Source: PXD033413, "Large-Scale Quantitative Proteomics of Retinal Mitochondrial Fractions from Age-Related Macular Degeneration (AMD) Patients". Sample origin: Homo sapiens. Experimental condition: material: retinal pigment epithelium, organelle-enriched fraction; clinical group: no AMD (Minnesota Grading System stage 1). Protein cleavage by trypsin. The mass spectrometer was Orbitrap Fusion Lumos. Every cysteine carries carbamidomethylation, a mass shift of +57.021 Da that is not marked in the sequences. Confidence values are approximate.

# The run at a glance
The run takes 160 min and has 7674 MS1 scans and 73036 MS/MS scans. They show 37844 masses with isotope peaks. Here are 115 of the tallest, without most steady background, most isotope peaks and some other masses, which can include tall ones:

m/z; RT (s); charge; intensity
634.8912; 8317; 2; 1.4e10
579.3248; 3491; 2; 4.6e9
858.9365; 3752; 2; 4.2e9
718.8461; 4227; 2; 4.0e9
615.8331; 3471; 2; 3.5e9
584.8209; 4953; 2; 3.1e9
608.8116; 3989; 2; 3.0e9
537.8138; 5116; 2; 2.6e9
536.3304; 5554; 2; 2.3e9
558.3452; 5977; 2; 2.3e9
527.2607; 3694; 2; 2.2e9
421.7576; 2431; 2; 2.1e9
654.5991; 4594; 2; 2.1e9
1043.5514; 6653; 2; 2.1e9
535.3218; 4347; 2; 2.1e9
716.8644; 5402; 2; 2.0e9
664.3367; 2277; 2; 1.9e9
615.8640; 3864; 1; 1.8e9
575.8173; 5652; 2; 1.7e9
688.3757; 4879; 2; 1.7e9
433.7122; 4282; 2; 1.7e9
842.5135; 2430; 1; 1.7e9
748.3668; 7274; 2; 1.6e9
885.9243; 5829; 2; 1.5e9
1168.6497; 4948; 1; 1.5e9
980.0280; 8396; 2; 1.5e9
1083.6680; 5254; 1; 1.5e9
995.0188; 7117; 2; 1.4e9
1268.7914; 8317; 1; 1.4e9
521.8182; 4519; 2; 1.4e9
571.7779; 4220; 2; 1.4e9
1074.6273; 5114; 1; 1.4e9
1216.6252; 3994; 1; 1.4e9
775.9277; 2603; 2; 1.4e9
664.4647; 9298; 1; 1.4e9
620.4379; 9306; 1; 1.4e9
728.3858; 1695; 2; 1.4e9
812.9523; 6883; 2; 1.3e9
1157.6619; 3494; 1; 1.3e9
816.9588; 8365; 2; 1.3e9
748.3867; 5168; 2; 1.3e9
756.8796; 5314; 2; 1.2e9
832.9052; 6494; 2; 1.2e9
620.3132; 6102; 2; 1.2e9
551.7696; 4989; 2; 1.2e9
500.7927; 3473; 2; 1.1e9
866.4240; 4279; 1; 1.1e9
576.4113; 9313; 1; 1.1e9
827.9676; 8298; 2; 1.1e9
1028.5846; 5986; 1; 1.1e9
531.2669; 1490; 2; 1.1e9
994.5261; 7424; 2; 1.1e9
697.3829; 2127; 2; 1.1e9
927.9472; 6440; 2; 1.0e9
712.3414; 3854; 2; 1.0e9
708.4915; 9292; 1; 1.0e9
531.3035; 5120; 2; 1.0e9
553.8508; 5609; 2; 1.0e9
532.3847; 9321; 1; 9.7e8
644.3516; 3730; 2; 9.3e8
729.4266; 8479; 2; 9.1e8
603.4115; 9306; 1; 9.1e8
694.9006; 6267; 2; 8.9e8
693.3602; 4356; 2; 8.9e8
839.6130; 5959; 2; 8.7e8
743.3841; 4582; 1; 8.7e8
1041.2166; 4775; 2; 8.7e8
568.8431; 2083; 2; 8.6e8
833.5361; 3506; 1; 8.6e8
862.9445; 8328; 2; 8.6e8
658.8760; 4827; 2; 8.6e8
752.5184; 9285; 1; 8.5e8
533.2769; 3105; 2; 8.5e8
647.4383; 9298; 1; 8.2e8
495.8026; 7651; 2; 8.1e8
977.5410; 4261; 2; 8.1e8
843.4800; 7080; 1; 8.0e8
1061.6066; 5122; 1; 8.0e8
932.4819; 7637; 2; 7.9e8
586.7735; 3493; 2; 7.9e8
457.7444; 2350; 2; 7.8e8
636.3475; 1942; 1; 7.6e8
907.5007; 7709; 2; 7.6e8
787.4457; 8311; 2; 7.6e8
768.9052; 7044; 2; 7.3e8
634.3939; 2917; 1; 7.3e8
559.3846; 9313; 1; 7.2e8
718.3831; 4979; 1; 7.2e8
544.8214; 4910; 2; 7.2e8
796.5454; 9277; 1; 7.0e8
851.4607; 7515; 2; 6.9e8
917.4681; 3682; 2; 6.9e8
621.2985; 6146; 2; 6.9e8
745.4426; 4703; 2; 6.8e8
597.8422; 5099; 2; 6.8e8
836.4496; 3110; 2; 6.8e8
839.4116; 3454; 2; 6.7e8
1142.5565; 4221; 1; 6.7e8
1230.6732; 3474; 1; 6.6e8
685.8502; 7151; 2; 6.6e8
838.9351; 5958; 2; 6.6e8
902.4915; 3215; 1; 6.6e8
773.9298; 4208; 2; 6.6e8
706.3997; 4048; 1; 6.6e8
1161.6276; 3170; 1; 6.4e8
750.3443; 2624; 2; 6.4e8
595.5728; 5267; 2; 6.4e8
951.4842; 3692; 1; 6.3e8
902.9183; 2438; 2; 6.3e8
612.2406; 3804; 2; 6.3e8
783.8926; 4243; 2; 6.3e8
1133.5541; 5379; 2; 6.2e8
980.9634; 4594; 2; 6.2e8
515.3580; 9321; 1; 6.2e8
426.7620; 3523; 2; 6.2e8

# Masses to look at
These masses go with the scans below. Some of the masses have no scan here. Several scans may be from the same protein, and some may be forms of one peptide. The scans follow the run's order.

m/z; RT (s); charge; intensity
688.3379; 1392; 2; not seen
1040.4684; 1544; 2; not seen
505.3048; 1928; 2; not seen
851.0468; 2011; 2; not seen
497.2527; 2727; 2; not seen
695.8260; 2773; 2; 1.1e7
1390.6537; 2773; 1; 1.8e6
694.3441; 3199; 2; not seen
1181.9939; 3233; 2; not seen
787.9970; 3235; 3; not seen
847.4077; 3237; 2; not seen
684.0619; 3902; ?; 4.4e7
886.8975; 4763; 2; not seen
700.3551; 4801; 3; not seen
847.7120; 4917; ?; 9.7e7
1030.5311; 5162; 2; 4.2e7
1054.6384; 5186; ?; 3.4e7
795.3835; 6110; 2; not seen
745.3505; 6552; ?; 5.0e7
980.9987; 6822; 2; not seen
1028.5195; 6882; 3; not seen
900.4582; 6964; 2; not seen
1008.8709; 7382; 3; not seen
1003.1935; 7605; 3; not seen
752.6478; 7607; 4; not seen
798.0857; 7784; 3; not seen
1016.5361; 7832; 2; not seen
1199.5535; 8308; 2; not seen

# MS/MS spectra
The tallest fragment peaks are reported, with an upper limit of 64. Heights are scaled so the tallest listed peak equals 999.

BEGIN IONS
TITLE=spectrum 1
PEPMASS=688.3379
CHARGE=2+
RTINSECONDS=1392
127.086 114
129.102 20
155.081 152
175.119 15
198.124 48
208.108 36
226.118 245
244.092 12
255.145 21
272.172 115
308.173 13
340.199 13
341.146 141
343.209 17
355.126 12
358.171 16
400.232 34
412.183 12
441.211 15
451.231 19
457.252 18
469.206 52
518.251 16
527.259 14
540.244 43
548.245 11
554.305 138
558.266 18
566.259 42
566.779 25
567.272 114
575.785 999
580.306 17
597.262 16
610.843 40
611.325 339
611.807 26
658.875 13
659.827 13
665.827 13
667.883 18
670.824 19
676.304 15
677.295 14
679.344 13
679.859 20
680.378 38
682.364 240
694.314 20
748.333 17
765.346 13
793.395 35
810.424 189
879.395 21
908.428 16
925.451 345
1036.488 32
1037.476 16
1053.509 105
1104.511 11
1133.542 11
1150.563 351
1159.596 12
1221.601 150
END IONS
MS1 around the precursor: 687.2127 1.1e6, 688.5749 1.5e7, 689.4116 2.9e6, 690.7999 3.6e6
Leading candidate: GPAPQDQAGPGGAPR (prob. 99%)
From: Putative lipid scramblase CLPTM1 (CLPTM1, O96005)
Annotated peaks: 127.086 [a2+], 155.081 [b2+], 175.119 [y1+], 198.124 [a3+], 208.108 [b3-H2O+], 226.118 [b3+], 244.092 [QD internal], 255.145 [y2-NH3+], 272.172 [y2+], 341.146 [PQD internal], 343.209 [y3+], 400.232 [y4+], 412.183 [APQD internal], 451.231 [b5+], 457.252 [y5+], 469.206 [PQDQ internal], 518.251 [y11-H2O++], 527.259 [y11++], 540.244 [PQDQA internal], 548.245 [b6-H2O+], 554.305 [y6+], 566.259 [b6+], 566.779 [y12-H2O++], 567.272 [y12-NH3++], 575.785 [y12++], 597.262 [PQDQAG internal], 611.325 [y7+], 659.827 [y14++], 676.304 [b7-H2O+], 677.295 [b7-NH3+], 679.344 [precursor-H2O++], 682.364 [y8+], 694.314 [b7+], 748.333 [b8-NH3+], 765.346 [b8+], 793.395 [y9-NH3+], 810.424 [y9+], 908.428 [y10-NH3+], 925.451 [y10+], 1036.488 [y11-NH3+], 1053.509 [y11+], 1104.511 [b13+], 1133.542 [y12-NH3+], 1150.563 [y12+], 1221.601 [y13+]

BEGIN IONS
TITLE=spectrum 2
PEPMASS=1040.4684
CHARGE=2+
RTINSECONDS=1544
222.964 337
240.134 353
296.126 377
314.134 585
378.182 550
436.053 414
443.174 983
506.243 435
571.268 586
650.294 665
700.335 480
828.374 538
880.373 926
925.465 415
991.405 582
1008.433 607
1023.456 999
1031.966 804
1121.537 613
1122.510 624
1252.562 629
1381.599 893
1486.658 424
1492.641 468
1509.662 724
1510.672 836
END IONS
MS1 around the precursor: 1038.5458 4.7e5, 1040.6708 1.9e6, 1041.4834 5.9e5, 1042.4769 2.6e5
Leading candidate: SPEEKQEMLQTEGSQCAK (prob. 99%)
From: V-type proton ATPase subunit H (ATP6V1H, Q9UI12)
Annotated peaks: 296.126 [b3-H2O+], 314.134 [b3+], 378.182 [y3+], 443.174 [b4+], 506.243 [y4+], 571.268 [b5+], 650.294 [y6+], 828.374 [b7+], 880.373 [y8+], 991.405 [y9-NH3+], 1008.433 [y9+], 1031.966 [precursor-NH3++], 1121.537 [y10+], 1252.562 [y11+], 1381.599 [y12+], 1492.641 [y13-NH3+], 1509.662 [y13+], 1510.672 [y13+ isotope]

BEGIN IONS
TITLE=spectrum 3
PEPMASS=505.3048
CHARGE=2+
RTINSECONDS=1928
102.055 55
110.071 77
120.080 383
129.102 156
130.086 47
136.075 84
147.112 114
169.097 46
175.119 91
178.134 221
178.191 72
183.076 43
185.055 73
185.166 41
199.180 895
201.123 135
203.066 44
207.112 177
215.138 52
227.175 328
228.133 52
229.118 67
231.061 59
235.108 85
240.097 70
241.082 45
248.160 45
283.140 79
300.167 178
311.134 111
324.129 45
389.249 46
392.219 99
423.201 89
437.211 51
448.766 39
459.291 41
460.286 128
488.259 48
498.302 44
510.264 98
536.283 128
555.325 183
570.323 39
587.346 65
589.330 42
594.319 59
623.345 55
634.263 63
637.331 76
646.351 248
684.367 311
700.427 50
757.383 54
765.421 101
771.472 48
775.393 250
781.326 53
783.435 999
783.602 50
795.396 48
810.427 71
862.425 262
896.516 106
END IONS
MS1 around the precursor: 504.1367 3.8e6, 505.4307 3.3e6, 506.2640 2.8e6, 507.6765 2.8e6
Leading candidate: LIVEGHLTK (prob. 99%)
From: Sarcolemmal membrane-associated protein (SLMAP, Q14BN4)
Annotated peaks: 102.055 [imm(E)], 110.071 [imm(H)], 129.102 [y1-H2O+], 130.086 [y1-NH3+], 147.112 [y1+], 199.180 [a2+], 201.123 [VE-CO internal], 215.138 [LT internal], 227.175 [b2+], 229.118 [VE internal], 248.160 [y2+], 324.129 [EGH internal], 392.219 [y7++], 423.201 [VEGH internal], 437.211 [EGHL internal], 448.766 [y8++], 498.302 [y4+], 555.325 [y5+], 684.367 [y6+], 765.421 [y7-H2O+], 783.435 [y7+], 896.516 [y8+]
Another precursor seems to contribute: FSEGEATLR, 2+, precursor 505.25. Ions: 175.119 [y1+], 235.108 [b2+], 389.249 [y3+], 460.286 [y4+], 589.330 [y5+], 646.351 [y6+], 775.393 [y7+], 862.425 [y8+]

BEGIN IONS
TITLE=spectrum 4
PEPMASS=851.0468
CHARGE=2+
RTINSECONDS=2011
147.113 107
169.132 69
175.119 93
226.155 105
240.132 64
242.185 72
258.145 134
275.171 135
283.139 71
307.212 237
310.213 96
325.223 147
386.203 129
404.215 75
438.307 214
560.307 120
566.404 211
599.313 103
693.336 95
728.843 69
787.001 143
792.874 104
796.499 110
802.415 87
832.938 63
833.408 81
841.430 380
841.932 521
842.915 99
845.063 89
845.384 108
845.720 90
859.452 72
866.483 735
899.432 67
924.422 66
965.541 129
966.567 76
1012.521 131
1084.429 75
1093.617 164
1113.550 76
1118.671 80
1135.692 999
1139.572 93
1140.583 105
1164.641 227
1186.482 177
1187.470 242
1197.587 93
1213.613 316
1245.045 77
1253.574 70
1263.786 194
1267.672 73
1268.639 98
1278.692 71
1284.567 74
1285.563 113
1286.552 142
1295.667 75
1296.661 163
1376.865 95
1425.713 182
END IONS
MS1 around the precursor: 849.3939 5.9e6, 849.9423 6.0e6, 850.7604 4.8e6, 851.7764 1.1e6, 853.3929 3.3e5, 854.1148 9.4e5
Leading candidate: KPVLKPNKPLILANR (prob. 99%)
From: Small ribosomal subunit protein mS37 (CHCHD1, Q96BP2)
Annotated peaks: 175.119 [y1+], 226.155 [b2+], 307.212 [b3-H2O+], 310.213 [PVL internal], 325.223 [b3+], 438.307 [b4+], 566.404 [b5+], 787.001 [y14++], 796.499 [y7+], 1118.671 [y10-NH3+], 1135.692 [y10+], 1263.786 [y11+], 1376.865 [y12+]

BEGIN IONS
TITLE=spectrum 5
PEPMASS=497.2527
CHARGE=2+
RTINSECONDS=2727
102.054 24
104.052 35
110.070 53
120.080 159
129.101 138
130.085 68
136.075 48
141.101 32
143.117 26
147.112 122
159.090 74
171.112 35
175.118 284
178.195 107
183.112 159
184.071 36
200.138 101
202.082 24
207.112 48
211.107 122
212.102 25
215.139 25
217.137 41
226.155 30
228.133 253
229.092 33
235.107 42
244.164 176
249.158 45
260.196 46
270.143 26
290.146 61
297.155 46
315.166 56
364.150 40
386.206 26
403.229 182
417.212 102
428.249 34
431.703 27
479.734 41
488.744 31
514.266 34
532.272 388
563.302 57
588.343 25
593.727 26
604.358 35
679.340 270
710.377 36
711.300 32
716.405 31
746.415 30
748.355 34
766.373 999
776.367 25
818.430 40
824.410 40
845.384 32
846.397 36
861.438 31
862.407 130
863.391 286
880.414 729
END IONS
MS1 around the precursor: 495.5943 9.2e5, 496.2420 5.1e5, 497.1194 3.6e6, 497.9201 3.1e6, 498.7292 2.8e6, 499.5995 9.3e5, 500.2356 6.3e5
Leading candidate: INSFELDR (prob. 99%)
From: UDP-N-acetylglucosamine transferase subunit ALG14 (ALG14, Q96F25)
Annotated peaks: 102.054 [imm(E)], 120.080 [imm(F)], 175.118 [y1+], 184.071 [NS-H2O internal], 200.138 [a2+], 202.082 [NS internal], 207.112 [SF-CO internal], 211.107 [b2-NH3+], 228.133 [b2+], 235.107 [SF internal], 290.146 [y2+], 297.155 [b3-H2O+], 315.166 [b3+], 364.150 [SFE internal], 386.206 [y3-NH3+], 403.229 [y3+], 431.703 [y7-H2O++], 488.744 [precursor-NH3++], 514.266 [y4-H2O+], 532.272 [y4+], 679.340 [y5+], 748.355 [y6-H2O+], 766.373 [y6+], 862.407 [y7-H2O+], 863.391 [y7-NH3+], 880.414 [y7+]

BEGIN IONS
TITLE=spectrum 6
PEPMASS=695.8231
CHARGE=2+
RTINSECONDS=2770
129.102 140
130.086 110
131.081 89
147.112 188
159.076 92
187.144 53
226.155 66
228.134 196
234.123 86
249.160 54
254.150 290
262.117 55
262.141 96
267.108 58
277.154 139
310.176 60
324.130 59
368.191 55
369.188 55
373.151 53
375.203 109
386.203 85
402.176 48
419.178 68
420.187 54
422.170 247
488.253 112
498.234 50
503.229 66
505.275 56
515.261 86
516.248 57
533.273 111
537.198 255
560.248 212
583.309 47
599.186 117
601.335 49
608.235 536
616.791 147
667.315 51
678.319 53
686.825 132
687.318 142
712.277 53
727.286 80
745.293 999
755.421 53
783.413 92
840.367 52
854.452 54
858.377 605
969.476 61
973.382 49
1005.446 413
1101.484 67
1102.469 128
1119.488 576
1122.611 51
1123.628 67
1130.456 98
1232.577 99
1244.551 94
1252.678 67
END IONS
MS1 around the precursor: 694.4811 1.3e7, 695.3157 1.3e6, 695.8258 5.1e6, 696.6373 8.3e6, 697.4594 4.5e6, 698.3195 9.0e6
Leading candidate: GTINFLHADCDK (prob. 99%)
From: Endoplasmic reticulum resident protein 44 (ERP44, Q9BS26)
Annotated peaks: 129.102 [y1-H2O+], 130.086 [y1-NH3+], 131.081 [a2+], 147.112 [y1+], 159.076 [b2+], 228.134 [IN internal], 234.123 [NF-CO internal], 254.150 [b3-H2O+], 262.117 [NF internal], 262.141 [y2+], 324.130 [HAD internal], 368.191 [b4-H2O+], 373.151 [y6++], 375.203 [INF internal], 386.203 [b4+], 422.170 [y3+], 503.229 [y8++], 505.275 [a5+], 515.261 [b5-H2O+], 516.248 [b5-NH3+], 533.273 [b5+], 537.198 [y4+], 560.248 [y9++], 608.235 [y5+], 616.791 [y10++], 667.315 [y11++], 686.825 [precursor-H2O++], 687.318 [precursor-NH3++], 727.286 [y6-H2O+], 745.293 [y6+], 755.421 [a7+], 783.413 [b7+], 840.367 [y7-H2O+], 854.452 [b8+], 858.377 [y7+], 969.476 [b9+], 1005.446 [y8+], 1101.484 [y9-H2O+], 1102.469 [y9-NH3+], 1119.488 [y9+], 1232.577 [y10+]

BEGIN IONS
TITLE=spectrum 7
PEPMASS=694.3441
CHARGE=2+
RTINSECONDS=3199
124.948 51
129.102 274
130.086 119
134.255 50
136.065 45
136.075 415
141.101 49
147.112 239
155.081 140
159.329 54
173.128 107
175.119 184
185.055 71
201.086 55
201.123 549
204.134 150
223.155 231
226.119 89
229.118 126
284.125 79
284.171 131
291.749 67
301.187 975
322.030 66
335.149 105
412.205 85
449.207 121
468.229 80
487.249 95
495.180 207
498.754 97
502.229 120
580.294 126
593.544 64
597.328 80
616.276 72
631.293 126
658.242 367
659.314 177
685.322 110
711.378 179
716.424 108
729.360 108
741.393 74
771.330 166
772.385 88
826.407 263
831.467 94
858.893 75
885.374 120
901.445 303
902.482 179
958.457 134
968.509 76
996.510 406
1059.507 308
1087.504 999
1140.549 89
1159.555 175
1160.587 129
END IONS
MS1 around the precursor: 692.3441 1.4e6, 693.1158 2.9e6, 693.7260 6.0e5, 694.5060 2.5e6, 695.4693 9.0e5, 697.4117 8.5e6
Leading candidate: [Gln->pyro-Glu]-QRDYILEGEPGK (prob. 99%)
From: Signal recognition particle subunit SRP68 (SRP68, Q9UHB9)
Annotated peaks: 129.102 [y1-H2O+], 130.086 [y1-NH3+], 136.075 [imm(Y)], 147.112 [y1+], 204.134 [y2+], 284.125 [GEP internal], 301.187 [y3+], 487.249 [y5+], 659.314 [b5+], 711.378 [y7-H2O+], 772.385 [b6+], 901.445 [b7+], 958.457 [b8+], 1059.507 [a9+], 1087.504 [b9+]

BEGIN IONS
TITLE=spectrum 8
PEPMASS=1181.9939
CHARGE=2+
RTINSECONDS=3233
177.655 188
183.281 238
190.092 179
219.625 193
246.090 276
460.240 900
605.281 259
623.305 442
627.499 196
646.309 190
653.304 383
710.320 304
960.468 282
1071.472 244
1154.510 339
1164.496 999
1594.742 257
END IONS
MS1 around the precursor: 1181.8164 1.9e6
Leading candidate: NMDDYEDFDEKHSIYPSEK isolated at M+1 (prob. 90%)
From: G-protein coupled receptor-associated protein LMBRD2 (LMBRD2, Q68DH5)
Annotated peaks: 246.090 [b2+], 460.240 [y4+], 623.305 [y5+], 960.468 [y8+], 1594.742 [y13+]

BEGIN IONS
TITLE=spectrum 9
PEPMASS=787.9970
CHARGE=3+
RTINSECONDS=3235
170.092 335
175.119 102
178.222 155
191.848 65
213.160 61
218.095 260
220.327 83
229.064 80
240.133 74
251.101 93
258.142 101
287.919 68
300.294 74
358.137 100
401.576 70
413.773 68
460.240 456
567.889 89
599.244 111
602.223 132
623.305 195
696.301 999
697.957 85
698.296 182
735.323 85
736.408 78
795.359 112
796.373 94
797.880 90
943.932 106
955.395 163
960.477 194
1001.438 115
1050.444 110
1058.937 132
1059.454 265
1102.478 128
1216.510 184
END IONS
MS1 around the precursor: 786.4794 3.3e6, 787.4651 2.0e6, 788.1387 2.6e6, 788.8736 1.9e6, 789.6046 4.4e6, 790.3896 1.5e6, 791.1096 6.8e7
Leading candidate: NMDDYEDFDEKHSIYPSEK (prob. 90%)
From: G-protein coupled receptor-associated protein LMBRD2 (LMBRD2, Q68DH5)
Annotated peaks: 218.095 [a2+], 229.064 [b2-NH3+], 258.142 [y2-H2O+], 460.240 [y4+], 623.305 [y5+], 797.880 [y13++], 943.932 [y15++], 960.477 [y8+], 1001.438 [y16++], 1050.444 [y17-NH3++], 1058.937 [y17++]

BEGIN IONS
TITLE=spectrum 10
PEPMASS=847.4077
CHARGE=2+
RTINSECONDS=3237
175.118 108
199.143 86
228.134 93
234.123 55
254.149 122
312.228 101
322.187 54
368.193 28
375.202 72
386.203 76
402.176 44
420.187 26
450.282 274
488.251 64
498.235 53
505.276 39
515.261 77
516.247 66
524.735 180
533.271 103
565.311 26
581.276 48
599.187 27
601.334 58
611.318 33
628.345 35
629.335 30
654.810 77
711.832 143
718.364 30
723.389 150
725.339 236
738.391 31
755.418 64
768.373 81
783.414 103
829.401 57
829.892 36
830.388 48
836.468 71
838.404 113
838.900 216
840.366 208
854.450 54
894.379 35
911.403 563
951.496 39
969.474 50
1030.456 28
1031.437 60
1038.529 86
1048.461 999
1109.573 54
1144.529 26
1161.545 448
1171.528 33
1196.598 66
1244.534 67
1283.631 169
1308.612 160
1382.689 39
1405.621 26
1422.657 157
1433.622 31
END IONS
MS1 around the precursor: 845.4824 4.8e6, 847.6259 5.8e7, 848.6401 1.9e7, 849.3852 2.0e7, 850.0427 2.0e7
Against scan 6, this peptide measures about 303.17 Da heavier. Recurring here: that scan's b4+, b5+, b7+, b8+ and b9+. Moved by the same mass: scan 6's y1+ to 450.282 (y3+ here), y2+ to 565.311 (y4+ here), y3+ to 725.339 (y5+ here), y4+ to 840.366 (y6+ here), y5+ to 911.403 (y7+ here).
Leading candidate: GTINFLHADCDKFR (prob. 99%)
From: Endoplasmic reticulum resident protein 44 (ERP44, Q9BS26)
Annotated peaks: 175.118 [y1+], 228.134 [IN internal], 254.149 [b3-H2O+], 322.187 [y2+], 368.193 [b4-H2O+], 375.202 [INF internal], 386.203 [b4+], 450.282 [y3+], 505.276 [a5+], 515.261 [b5-H2O+], 516.247 [b5-NH3+], 524.735 [y8++], 533.271 [b5+], 565.311 [y4+], 581.276 [y9++], 628.345 [b6-H2O+], 654.810 [y10++], 711.832 [y11++], 725.339 [y5+], 755.418 [a7+], 768.373 [y12++], 783.414 [b7+], 838.404 [precursor-H2O++], 838.900 [precursor-NH3++], 840.366 [y6+], 854.450 [b8+], 894.379 [y7-NH3+], 911.403 [y7+], 969.474 [b9+], 1030.456 [y8-H2O+], 1031.437 [y8-NH3+], 1048.461 [y8+], 1144.529 [y9-NH3+], 1161.545 [y9+], 1244.534 [b11+], 1308.612 [y10+], 1405.621 [y11-NH3+], 1422.657 [y11+]

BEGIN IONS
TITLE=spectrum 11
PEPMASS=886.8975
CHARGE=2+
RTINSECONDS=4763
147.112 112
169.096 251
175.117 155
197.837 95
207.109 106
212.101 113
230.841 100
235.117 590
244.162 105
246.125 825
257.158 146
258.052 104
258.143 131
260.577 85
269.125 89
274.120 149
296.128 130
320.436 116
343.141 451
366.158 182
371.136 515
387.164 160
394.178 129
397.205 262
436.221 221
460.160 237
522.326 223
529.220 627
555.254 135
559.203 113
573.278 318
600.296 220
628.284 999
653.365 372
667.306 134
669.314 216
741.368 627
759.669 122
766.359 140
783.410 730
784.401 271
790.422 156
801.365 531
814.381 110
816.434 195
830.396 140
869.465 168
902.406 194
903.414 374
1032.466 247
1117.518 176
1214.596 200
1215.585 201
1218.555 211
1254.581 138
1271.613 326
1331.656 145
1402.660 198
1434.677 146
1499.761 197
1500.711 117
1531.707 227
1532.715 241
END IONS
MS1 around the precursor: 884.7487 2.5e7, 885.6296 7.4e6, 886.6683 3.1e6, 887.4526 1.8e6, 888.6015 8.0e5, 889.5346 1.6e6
Leading candidate: CN[Ammonia-loss]IMGPNGYPIHSAMK (prob. 75%)
From: 85/88 kDa calcium-independent phospholipase A2 (PLA2G6, O60733), if the peptide is right
Annotated peaks: 147.112 [y1+], 258.052 [b2+], 269.125 [GPN internal], 343.141 [a3+], 371.136 [b3+], 436.221 [y4+], 559.203 [b5+], 573.278 [y5+], 783.410 [y7+], 1117.518 [y10+], 1214.596 [y11+], 1254.581 [y12-NH3+], 1271.613 [y12+], 1402.660 [y13+]

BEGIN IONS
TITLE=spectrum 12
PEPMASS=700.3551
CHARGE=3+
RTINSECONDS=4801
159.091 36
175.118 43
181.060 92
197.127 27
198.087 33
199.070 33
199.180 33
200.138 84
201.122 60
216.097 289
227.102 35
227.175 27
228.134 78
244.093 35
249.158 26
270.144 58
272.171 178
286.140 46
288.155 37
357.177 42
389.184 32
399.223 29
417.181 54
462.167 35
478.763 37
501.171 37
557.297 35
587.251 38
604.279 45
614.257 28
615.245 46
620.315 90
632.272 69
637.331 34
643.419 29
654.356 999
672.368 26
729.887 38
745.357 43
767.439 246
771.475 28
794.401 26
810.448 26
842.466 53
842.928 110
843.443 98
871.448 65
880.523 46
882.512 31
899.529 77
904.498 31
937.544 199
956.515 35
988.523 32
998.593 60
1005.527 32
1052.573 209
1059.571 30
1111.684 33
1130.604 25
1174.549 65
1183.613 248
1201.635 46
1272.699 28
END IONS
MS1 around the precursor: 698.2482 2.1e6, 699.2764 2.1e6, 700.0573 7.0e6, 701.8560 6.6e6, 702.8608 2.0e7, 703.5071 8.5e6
Leading candidate: DQLGTAKNANEMFRIFSR isolated at M+1 (prob. 70%)
From: Cytoplasmic dynein 1 heavy chain 1 (DYNC1H1, Q14204), if the peptide is right
Annotated peaks: 175.118 [y1+], 216.097 [a2+], 244.093 [b2+], 357.177 [b3+], 478.763 [y7++], 842.928 [y14++], 871.448 [y15++], 956.515 [y7+]

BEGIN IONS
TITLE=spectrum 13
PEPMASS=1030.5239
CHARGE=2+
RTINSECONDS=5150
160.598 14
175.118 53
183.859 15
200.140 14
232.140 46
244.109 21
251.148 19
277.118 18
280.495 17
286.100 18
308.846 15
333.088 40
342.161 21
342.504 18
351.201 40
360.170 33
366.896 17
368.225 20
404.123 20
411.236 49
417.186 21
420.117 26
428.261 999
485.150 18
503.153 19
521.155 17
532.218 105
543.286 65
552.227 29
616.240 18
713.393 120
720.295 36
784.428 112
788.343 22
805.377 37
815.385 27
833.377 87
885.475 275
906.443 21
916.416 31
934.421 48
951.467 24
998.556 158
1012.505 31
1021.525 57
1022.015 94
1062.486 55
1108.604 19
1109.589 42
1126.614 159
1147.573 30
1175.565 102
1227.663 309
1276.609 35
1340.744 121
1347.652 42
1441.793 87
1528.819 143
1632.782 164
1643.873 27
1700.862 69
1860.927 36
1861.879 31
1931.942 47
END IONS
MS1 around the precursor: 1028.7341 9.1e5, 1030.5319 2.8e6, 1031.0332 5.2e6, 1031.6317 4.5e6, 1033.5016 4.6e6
Leading candidate: KACGDSTLTQITAGLDPVGR (prob. 99%)
From: Guanine nucleotide-binding protein G(I)/G(S)/G(T) subunit beta-2 (GNB2, P62879)
Annotated peaks: 175.118 [y1+], 200.140 [b2+], 232.140 [y2+], 342.161 [b3-H2O+], 360.170 [b3+], 404.123 [ACGD internal], 411.236 [y4-NH3+], 417.186 [b4+], 420.117 [CGDS internal], 428.261 [y4+], 532.218 [b5+], 543.286 [y5+], 713.393 [y7+], 720.295 [b7+], 784.428 [y8+], 833.377 [b8+], 885.475 [y9+], 906.443 [b18-NH3++], 916.416 [b9-H2O+], 934.421 [b9+], 998.556 [y10+], 1021.525 [precursor-H2O++], 1022.015 [precursor-NH3++], 1062.486 [b10+], 1108.604 [y11-H2O+], 1109.589 [y11-NH3+], 1126.614 [y11+], 1147.573 [a11+], 1175.565 [b11+], 1227.663 [y12+], 1276.609 [b12+], 1340.744 [y13+], 1347.652 [b13+], 1441.793 [y14+], 1528.819 [y15+], 1632.782 [b16+], 1643.873 [y16+], 1700.862 [y17+], 1860.927 [y18+], 1931.942 [y19+]

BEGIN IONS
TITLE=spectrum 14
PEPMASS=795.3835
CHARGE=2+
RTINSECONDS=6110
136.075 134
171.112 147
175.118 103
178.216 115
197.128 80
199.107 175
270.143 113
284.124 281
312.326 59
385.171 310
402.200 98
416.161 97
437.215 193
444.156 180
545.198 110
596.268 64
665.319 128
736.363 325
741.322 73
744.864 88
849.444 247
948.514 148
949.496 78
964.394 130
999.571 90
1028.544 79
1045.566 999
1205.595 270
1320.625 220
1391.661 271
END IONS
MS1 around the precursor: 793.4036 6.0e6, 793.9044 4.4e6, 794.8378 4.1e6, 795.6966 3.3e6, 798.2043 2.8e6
Leading candidate: TPADCPVIAIDS[Formyl]FR (prob. 85%)
From: Endoplasmic reticulum resident protein 44 (ERP44, Q9BS26)
Annotated peaks: 171.112 [a2+], 175.118 [y1+], 197.128 [PV internal], 199.107 [b2+], 270.143 [b3+], 284.124 [PAD internal], 385.171 [b4+], 437.215 [y3+], 444.156 [PADC internal], 545.198 [b5+], 665.319 [y5+], 736.363 [y6+], 741.322 [b7+], 744.864 [y13++], 849.444 [y7+], 948.514 [y8+], 1028.544 [y9-NH3+], 1045.566 [y9+], 1205.595 [y10+], 1320.625 [y11+], 1391.661 [y12+]

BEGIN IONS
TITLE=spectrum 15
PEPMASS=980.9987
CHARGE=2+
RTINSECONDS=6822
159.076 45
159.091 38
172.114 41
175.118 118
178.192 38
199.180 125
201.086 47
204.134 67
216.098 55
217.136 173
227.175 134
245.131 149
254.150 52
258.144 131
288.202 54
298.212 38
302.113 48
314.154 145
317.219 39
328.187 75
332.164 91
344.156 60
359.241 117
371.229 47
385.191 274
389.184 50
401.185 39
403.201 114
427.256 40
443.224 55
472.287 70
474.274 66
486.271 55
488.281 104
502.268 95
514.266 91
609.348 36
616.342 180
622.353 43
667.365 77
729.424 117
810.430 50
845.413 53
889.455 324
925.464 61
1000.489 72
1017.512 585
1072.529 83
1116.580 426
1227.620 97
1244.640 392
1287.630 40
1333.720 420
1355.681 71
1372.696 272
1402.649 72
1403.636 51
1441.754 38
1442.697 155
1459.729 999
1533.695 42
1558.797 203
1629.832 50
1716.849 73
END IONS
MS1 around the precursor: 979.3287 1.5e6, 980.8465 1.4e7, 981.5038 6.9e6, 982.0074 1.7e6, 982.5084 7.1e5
Leading candidate: MLSAVSQQVQCIQEALR (prob. 99%)
From: Cytoplasmic dynein 1 heavy chain 1 (DYNC1H1, Q14204)
Annotated peaks: 159.076 [SA internal], 175.118 [y1+], 201.086 [EA internal], 216.098 [SQ internal], 217.136 [a2+], 245.131 [b2+], 258.144 [SAV internal], 288.202 [y2+], 314.154 [b3-H2O+], 332.164 [b3+], 344.156 [SQQ internal], 359.241 [y3+], 371.229 [LSAV internal], 385.191 [b4-H2O+], 403.201 [b4+], 443.224 [VSQQ internal], 474.274 [a5+], 488.281 [y4+], 502.268 [b5+], 616.342 [y5+], 729.424 [y6+], 845.413 [b8+], 889.455 [y7+], 1000.489 [y8-NH3+], 1017.512 [y8+], 1116.580 [y9+], 1227.620 [y10-NH3+], 1244.640 [y10+], 1355.681 [y11-NH3+], 1372.696 [y11+], 1442.697 [y12-NH3+], 1459.729 [y12+], 1558.797 [y13+], 1629.832 [y14+]
Another precursor seems to contribute: LLAEMDSQFDSTTGFLGK, 2+, precursor 980.47. Ions: 204.134 [y2+], 227.175 [b2+], 298.212 [b3+], 317.219 [y3+], 427.256 [b4+], 622.353 [y6+], 810.430 [y8+], 925.464 [y9+], 1072.529 [y10+], 1402.649 [y13+]

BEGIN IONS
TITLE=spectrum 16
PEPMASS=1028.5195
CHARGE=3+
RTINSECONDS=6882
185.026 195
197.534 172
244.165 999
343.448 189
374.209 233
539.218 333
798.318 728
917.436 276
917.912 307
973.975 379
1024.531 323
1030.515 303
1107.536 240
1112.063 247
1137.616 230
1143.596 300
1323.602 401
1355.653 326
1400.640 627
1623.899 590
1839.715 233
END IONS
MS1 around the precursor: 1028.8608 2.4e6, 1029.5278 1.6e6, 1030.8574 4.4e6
Leading candidate: AQSHDCVPVLSEHPLYILYTSGTTGLPK (prob. 90%)
From: Acyl-CoA synthetase short-chain family member 3, mitochondrial (ACSS3, Q9H6R3)
Annotated peaks: 244.165 [y2+], 374.209 [PLY internal], 539.218 [b5+], 798.318 [b7+], 917.436 [b16++], 973.975 [b17++], 1024.531 [y10+], 1030.515 [b18++], 1107.536 [b10+], 1112.063 [b19++], 1137.616 [y11+], 1323.602 [b12+], 1355.653 [b25-NH3++], 1623.899 [y15+]

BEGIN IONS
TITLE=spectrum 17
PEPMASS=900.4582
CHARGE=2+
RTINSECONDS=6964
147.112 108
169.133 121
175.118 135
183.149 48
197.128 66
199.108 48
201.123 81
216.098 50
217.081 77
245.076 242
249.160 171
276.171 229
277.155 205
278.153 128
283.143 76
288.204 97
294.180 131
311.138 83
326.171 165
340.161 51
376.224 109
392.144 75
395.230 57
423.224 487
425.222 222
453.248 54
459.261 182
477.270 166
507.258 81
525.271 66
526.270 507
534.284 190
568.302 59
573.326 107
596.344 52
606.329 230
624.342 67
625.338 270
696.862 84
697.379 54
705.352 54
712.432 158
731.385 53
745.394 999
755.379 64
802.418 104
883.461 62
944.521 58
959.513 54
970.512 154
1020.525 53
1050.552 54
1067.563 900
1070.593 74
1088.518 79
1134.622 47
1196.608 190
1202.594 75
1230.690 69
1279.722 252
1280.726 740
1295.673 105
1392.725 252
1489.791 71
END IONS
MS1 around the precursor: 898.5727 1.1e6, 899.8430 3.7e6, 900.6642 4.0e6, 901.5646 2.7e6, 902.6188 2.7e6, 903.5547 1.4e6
Leading candidate: FYPPVEPPAAAWGEIR (prob. 99%)
From: Polypeptide N-acetylgalactosaminyltransferase 10 (GALNT10, Q86SR1)
Annotated peaks: 175.118 [y1+], 283.143 [a2+], 288.204 [y2+], 294.180 [PPV internal], 311.138 [b2+], 326.171 [PVE internal], 423.224 [PPVE internal], 525.271 [y10-H2O++], 534.284 [y10++], 696.862 [y13++], 731.385 [y6+], 745.394 [y14++], 802.418 [y7+], 970.512 [y9+], 1050.552 [y10-NH3+], 1067.563 [y10+], 1196.608 [y11+], 1295.673 [y12+], 1392.725 [y13+], 1489.791 [y14+]

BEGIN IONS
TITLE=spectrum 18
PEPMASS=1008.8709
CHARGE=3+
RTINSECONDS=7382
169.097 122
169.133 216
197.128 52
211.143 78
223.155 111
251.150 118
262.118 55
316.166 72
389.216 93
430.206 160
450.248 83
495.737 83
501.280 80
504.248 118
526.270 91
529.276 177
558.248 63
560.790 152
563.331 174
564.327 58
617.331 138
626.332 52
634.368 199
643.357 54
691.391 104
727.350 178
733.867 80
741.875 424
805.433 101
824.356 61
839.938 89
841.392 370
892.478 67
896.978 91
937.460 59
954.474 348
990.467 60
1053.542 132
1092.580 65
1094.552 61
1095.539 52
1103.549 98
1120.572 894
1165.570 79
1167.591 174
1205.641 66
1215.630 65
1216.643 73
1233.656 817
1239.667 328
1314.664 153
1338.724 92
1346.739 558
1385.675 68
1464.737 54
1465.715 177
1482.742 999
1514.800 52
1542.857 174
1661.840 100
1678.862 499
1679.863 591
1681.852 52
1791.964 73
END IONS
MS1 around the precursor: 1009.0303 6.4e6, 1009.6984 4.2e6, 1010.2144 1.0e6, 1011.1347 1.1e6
Leading candidate: HIAQLAGNSDLILPVPAFNVINGGSHAGNK (prob. 99%)
From: Gamma-enolase (ENO2, P09104)
Annotated peaks: 169.097 [PA internal], 169.133 [PV-CO internal], 197.128 [PV internal], 211.143 [LP internal], 223.155 [a2+], 251.150 [b2+], 262.118 [FN internal], 316.166 [PAF internal], 389.216 [y4+], 430.206 [PAFN internal], 450.248 [b4+], 495.737 [b10-NH3++], 504.248 [b10++], 526.270 [y5+], 529.276 [PAFNV internal], 560.790 [b11++], 563.331 [b5+], 617.331 [b12++], 626.332 [PVPAFN internal], 634.368 [b6+], 691.391 [b7+], 727.350 [y8+], 741.875 [y15++], 805.433 [b8+], 824.356 [y9-NH3+], 839.938 [y17++], 841.392 [y9+], 937.460 [y10-NH3+], 954.474 [y10+], 990.467 [b10-NH3+], 1053.542 [y11+], 1092.580 [a11+], 1103.549 [b11-NH3+], 1120.572 [b11+], 1167.591 [y12+], 1215.630 [b12-H2O+], 1216.643 [b12-NH3+], 1233.656 [b12+], 1314.664 [y13+], 1346.739 [b13+], 1385.675 [y14+], 1464.737 [y15-H2O+], 1465.715 [y15-NH3+], 1482.742 [y15+], 1542.857 [b15+], 1661.840 [y17-NH3+], 1678.862 [y17+], 1679.863 [y17+ isotope], 1791.964 [y18+]

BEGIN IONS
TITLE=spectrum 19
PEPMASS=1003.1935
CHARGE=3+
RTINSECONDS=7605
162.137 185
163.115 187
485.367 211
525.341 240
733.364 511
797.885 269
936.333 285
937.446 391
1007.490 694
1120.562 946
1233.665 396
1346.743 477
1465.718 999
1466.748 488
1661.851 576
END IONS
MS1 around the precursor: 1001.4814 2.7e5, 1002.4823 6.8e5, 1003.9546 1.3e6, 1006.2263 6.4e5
Leading candidate: HIAQLAGNSDLILPVPAFNVIN[Ammonia-loss]GGSHAGNK (prob. 15%); else HIAQLAGNSDLILPVPAFNVINGGSHAGN[Ammonia-loss]K (prob. 15%)
From: Gamma-enolase (ENO2, P09104), if the peptide is right
Annotated peaks for the first candidate: 733.364 [y15++], 937.446 [y10+], 1007.490 [b10+], 1120.562 [b11+], 1233.665 [b12+], 1346.743 [b13+], 1465.718 [y15+], 1661.851 [y17+]

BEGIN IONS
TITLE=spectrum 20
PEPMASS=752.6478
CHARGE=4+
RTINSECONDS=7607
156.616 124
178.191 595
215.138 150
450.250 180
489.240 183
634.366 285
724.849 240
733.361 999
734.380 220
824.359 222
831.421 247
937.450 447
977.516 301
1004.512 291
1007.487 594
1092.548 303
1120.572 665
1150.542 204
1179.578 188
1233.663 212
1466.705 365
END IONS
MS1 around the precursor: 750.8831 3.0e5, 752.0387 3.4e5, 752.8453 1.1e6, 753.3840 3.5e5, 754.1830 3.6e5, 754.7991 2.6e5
Leading candidate: HIAQLAGNSDLILPVPAFNVIN[Ammonia-loss]GGSHAGNK (prob. 20%); else HIAQLAGNSDLILPVPAFNVINGGSHAGN[Ammonia-loss]K (prob. 20%)
From: Gamma-enolase (ENO2, P09104), if the peptide is right
Annotated peaks for the first candidate: 450.250 [b4+], 489.240 [y15+++], 634.366 [b6+], 724.849 [y15-NH3++], 733.361 [y15++], 824.359 [y9+], 831.421 [y17++], 937.450 [y10+], 977.516 [b19-H2O++], 1007.487 [b10+], 1120.572 [b11+], 1150.542 [y12+], 1233.663 [b12+]

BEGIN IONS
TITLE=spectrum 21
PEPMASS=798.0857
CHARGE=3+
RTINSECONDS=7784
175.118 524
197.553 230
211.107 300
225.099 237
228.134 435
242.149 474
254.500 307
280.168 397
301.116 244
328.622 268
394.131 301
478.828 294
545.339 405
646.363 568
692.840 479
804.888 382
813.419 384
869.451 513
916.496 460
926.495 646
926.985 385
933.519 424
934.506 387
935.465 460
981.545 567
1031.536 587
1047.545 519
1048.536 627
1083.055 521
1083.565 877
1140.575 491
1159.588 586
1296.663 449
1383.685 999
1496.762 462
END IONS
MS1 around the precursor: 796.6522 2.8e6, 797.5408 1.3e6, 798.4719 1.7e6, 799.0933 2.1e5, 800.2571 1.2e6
Leading candidate: INGEQLLQISHQDLEELGVTR (prob. 99%)
From: Connector enhancer of kinase suppressor of ras 3 (CNKSR3, Q6P9H4) (or a close relative)
Annotated peaks: 175.118 [y1+], 211.107 [b2-NH3+], 228.134 [b2+], 301.116 [NGE internal], 545.339 [y5+], 869.451 [y15++], 916.496 [y8+], 1031.536 [y9+], 1083.055 [y19++], 1083.565 [y19++ isotope], 1159.588 [y10+], 1296.663 [y11+], 1383.685 [y12+], 1496.762 [y13+]

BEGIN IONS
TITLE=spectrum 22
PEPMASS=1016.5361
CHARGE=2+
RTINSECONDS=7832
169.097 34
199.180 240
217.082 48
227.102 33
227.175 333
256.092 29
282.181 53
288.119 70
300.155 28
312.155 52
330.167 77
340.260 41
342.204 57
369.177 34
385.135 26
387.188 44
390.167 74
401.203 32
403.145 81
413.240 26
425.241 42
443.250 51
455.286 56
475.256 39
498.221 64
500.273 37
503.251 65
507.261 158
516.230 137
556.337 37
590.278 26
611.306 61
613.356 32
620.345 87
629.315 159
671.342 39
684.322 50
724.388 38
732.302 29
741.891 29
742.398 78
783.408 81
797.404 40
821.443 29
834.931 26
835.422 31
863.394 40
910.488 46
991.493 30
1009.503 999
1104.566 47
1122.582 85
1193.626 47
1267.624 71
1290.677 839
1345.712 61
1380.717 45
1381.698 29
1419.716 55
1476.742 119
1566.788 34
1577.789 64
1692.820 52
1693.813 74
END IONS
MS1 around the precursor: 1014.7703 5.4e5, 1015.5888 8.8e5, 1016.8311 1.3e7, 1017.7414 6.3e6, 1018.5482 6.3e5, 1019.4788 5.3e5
Leading candidate: ILIDTGEPAIPEYISCLK (prob. 99%)
From: Endoribonuclease LACTB2 (LACTB2, Q53H82)
Annotated peaks: 169.097 [PA internal], 199.180 [a2+], 217.082 [DT internal], 227.102 [EP internal], 227.175 [b2+], 282.181 [PAI internal], 288.119 [TGE internal], 312.155 [IDT-H2O internal], 330.167 [IDT internal], 340.260 [b3+], 342.204 [LID internal], 387.188 [IDTG internal], 390.167 [PEY internal], 403.145 [DTGE internal], 443.250 [LIDT internal], 455.286 [b4+], 503.251 [IPEY internal], 507.261 [y4+], 556.337 [b5+], 590.278 [PEYIS internal], 613.356 [b6+], 620.345 [y5+], 671.342 [PAIPEY internal], 724.388 [b7-H2O+], 742.398 [b7+], 783.408 [y6+], 821.443 [b8-H2O+], 910.488 [b9+], 991.493 [y8-H2O+], 1009.503 [y8+], 1122.582 [y9+], 1193.626 [y10+], 1290.677 [y11+], 1419.716 [y12+], 1476.742 [y13+], 1577.789 [y14+], 1692.820 [y15+], 1693.813 [y15+ isotope]
Another precursor seems to contribute: RVEPPELPADLQHWISYNEASSQLLR, 3+, precursor 1016.85. Ions: 1104.566 [b10+], 1267.624 [y11+], 1345.712 [b12+], 1380.717 [y12+], 1566.788 [y13+]

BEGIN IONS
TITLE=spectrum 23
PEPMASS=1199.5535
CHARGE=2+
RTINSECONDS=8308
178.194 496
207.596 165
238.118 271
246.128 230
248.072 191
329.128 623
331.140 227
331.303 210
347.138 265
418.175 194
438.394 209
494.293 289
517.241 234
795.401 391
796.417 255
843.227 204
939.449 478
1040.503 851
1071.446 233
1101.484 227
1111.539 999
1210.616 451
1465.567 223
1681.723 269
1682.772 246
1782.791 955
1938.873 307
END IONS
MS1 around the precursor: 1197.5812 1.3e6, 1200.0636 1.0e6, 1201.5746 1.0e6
Leading candidate: VSCLGVTD[Dehydrated]DGMAVATGSWDSFLK (prob. 40%); else VSCLGVTDD[Dehydrated]GMAVATGSWDSFLK (prob. 40%); else VSCLGVT[Dehydrated]DDGMAVATGSWDSFLK (prob. 5%)
From: Guanine nucleotide-binding protein G(I)/G(S)/G(T) subunit beta-2 (GNB2, P62879) (or a close relative)
Annotated peaks for the first candidate: 329.128 [b3-H2O+], 331.140 [CLG internal], 347.138 [b3+], 418.175 [SCLG internal], 494.293 [y4+], 517.241 [b5+], 795.401 [y6+], 939.449 [y8+], 1040.503 [y9+], 1111.539 [y10+], 1210.616 [y11+], 1681.723 [y16+], 1782.791 [y17+], 1938.873 [y19+]

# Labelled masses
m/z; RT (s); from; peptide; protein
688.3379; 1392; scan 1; GPAPQDQAGPGGAPR; CLPTM1
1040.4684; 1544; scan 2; SPEEKQEMLQTEGSQCAK; ATP6V1H
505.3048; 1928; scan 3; LIVEGHLTK; SLMAP
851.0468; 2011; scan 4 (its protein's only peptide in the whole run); KPVLKPNKPLILANR; CHCHD1 (rests on one peptide)
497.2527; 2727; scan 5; INSFELDR; ALG14
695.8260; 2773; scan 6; GTINFLHADCDK; ERP44
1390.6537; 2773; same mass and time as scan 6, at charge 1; GTINFLHADCDK; ERP44
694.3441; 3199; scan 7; [Gln->pyro-Glu]-QRDYILEGEPGK; SRP68
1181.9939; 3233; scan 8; NMDDYEDFDEKHSIYPSEK isolated at M+1; LMBRD2
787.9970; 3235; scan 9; NMDDYEDFDEKHSIYPSEK; LMBRD2
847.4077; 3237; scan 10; GTINFLHADCDKFR; ERP44
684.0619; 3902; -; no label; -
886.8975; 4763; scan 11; CN[Ammonia-loss]IMGPNGYPIHSAMK (uncertain); PLA2G6, if the peptide is right
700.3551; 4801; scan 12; DQLGTAKNANEMFRIFSR isolated at M+1 (uncertain); DYNC1H1, if the peptide is right
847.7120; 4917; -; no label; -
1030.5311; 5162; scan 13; KACGDSTLTQITAGLDPVGR; GNB2
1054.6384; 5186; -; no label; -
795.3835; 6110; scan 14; TPADCPVIAIDS[Formyl]FR; ERP44
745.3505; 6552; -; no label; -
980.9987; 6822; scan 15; MLSAVSQQVQCIQEALR; DYNC1H1
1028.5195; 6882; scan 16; AQSHDCVPVLSEHPLYILYTSGTTGLPK; ACSS3
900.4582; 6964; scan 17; FYPPVEPPAAAWGEIR; GALNT10
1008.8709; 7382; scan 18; HIAQLAGNSDLILPVPAFNVINGGSHAGNK; ENO2
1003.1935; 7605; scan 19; HIAQLAGNSDLILPVPAFNVIN[Ammonia-loss]GGSHAGNK (only a guess); ENO2, if the peptide is right
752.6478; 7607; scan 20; HIAQLAGNSDLILPVPAFNVIN[Ammonia-loss]GGSHAGNK (only a guess); ENO2, if the peptide is right
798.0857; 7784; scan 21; INGEQLLQISHQDLEELGVTR; CNKSR3 (or a close relative)
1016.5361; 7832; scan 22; ILIDTGEPAIPEYISCLK; LACTB2
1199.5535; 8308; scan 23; VSCLGVTD[Dehydrated]DGMAVATGSWDSFLK (site uncertain); GNB2 (or a close relative)

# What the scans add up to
- Scans 6, 10 and 14: 3 peptides of Endoplasmic reticulum resident protein 44 (ERP44, Q9BS26). These scans cover residues 292-305 and 314-327 of its 406 residues.
- Scans 13 and 23: 2 peptides of Guanine nucleotide-binding protein G(I)/G(S)/G(T) subunit beta-2 (GNB2, P62879). These scans cover residues 23-42 and 315-337 of its 340 residues. 1 of the peptides could also come from a close relative.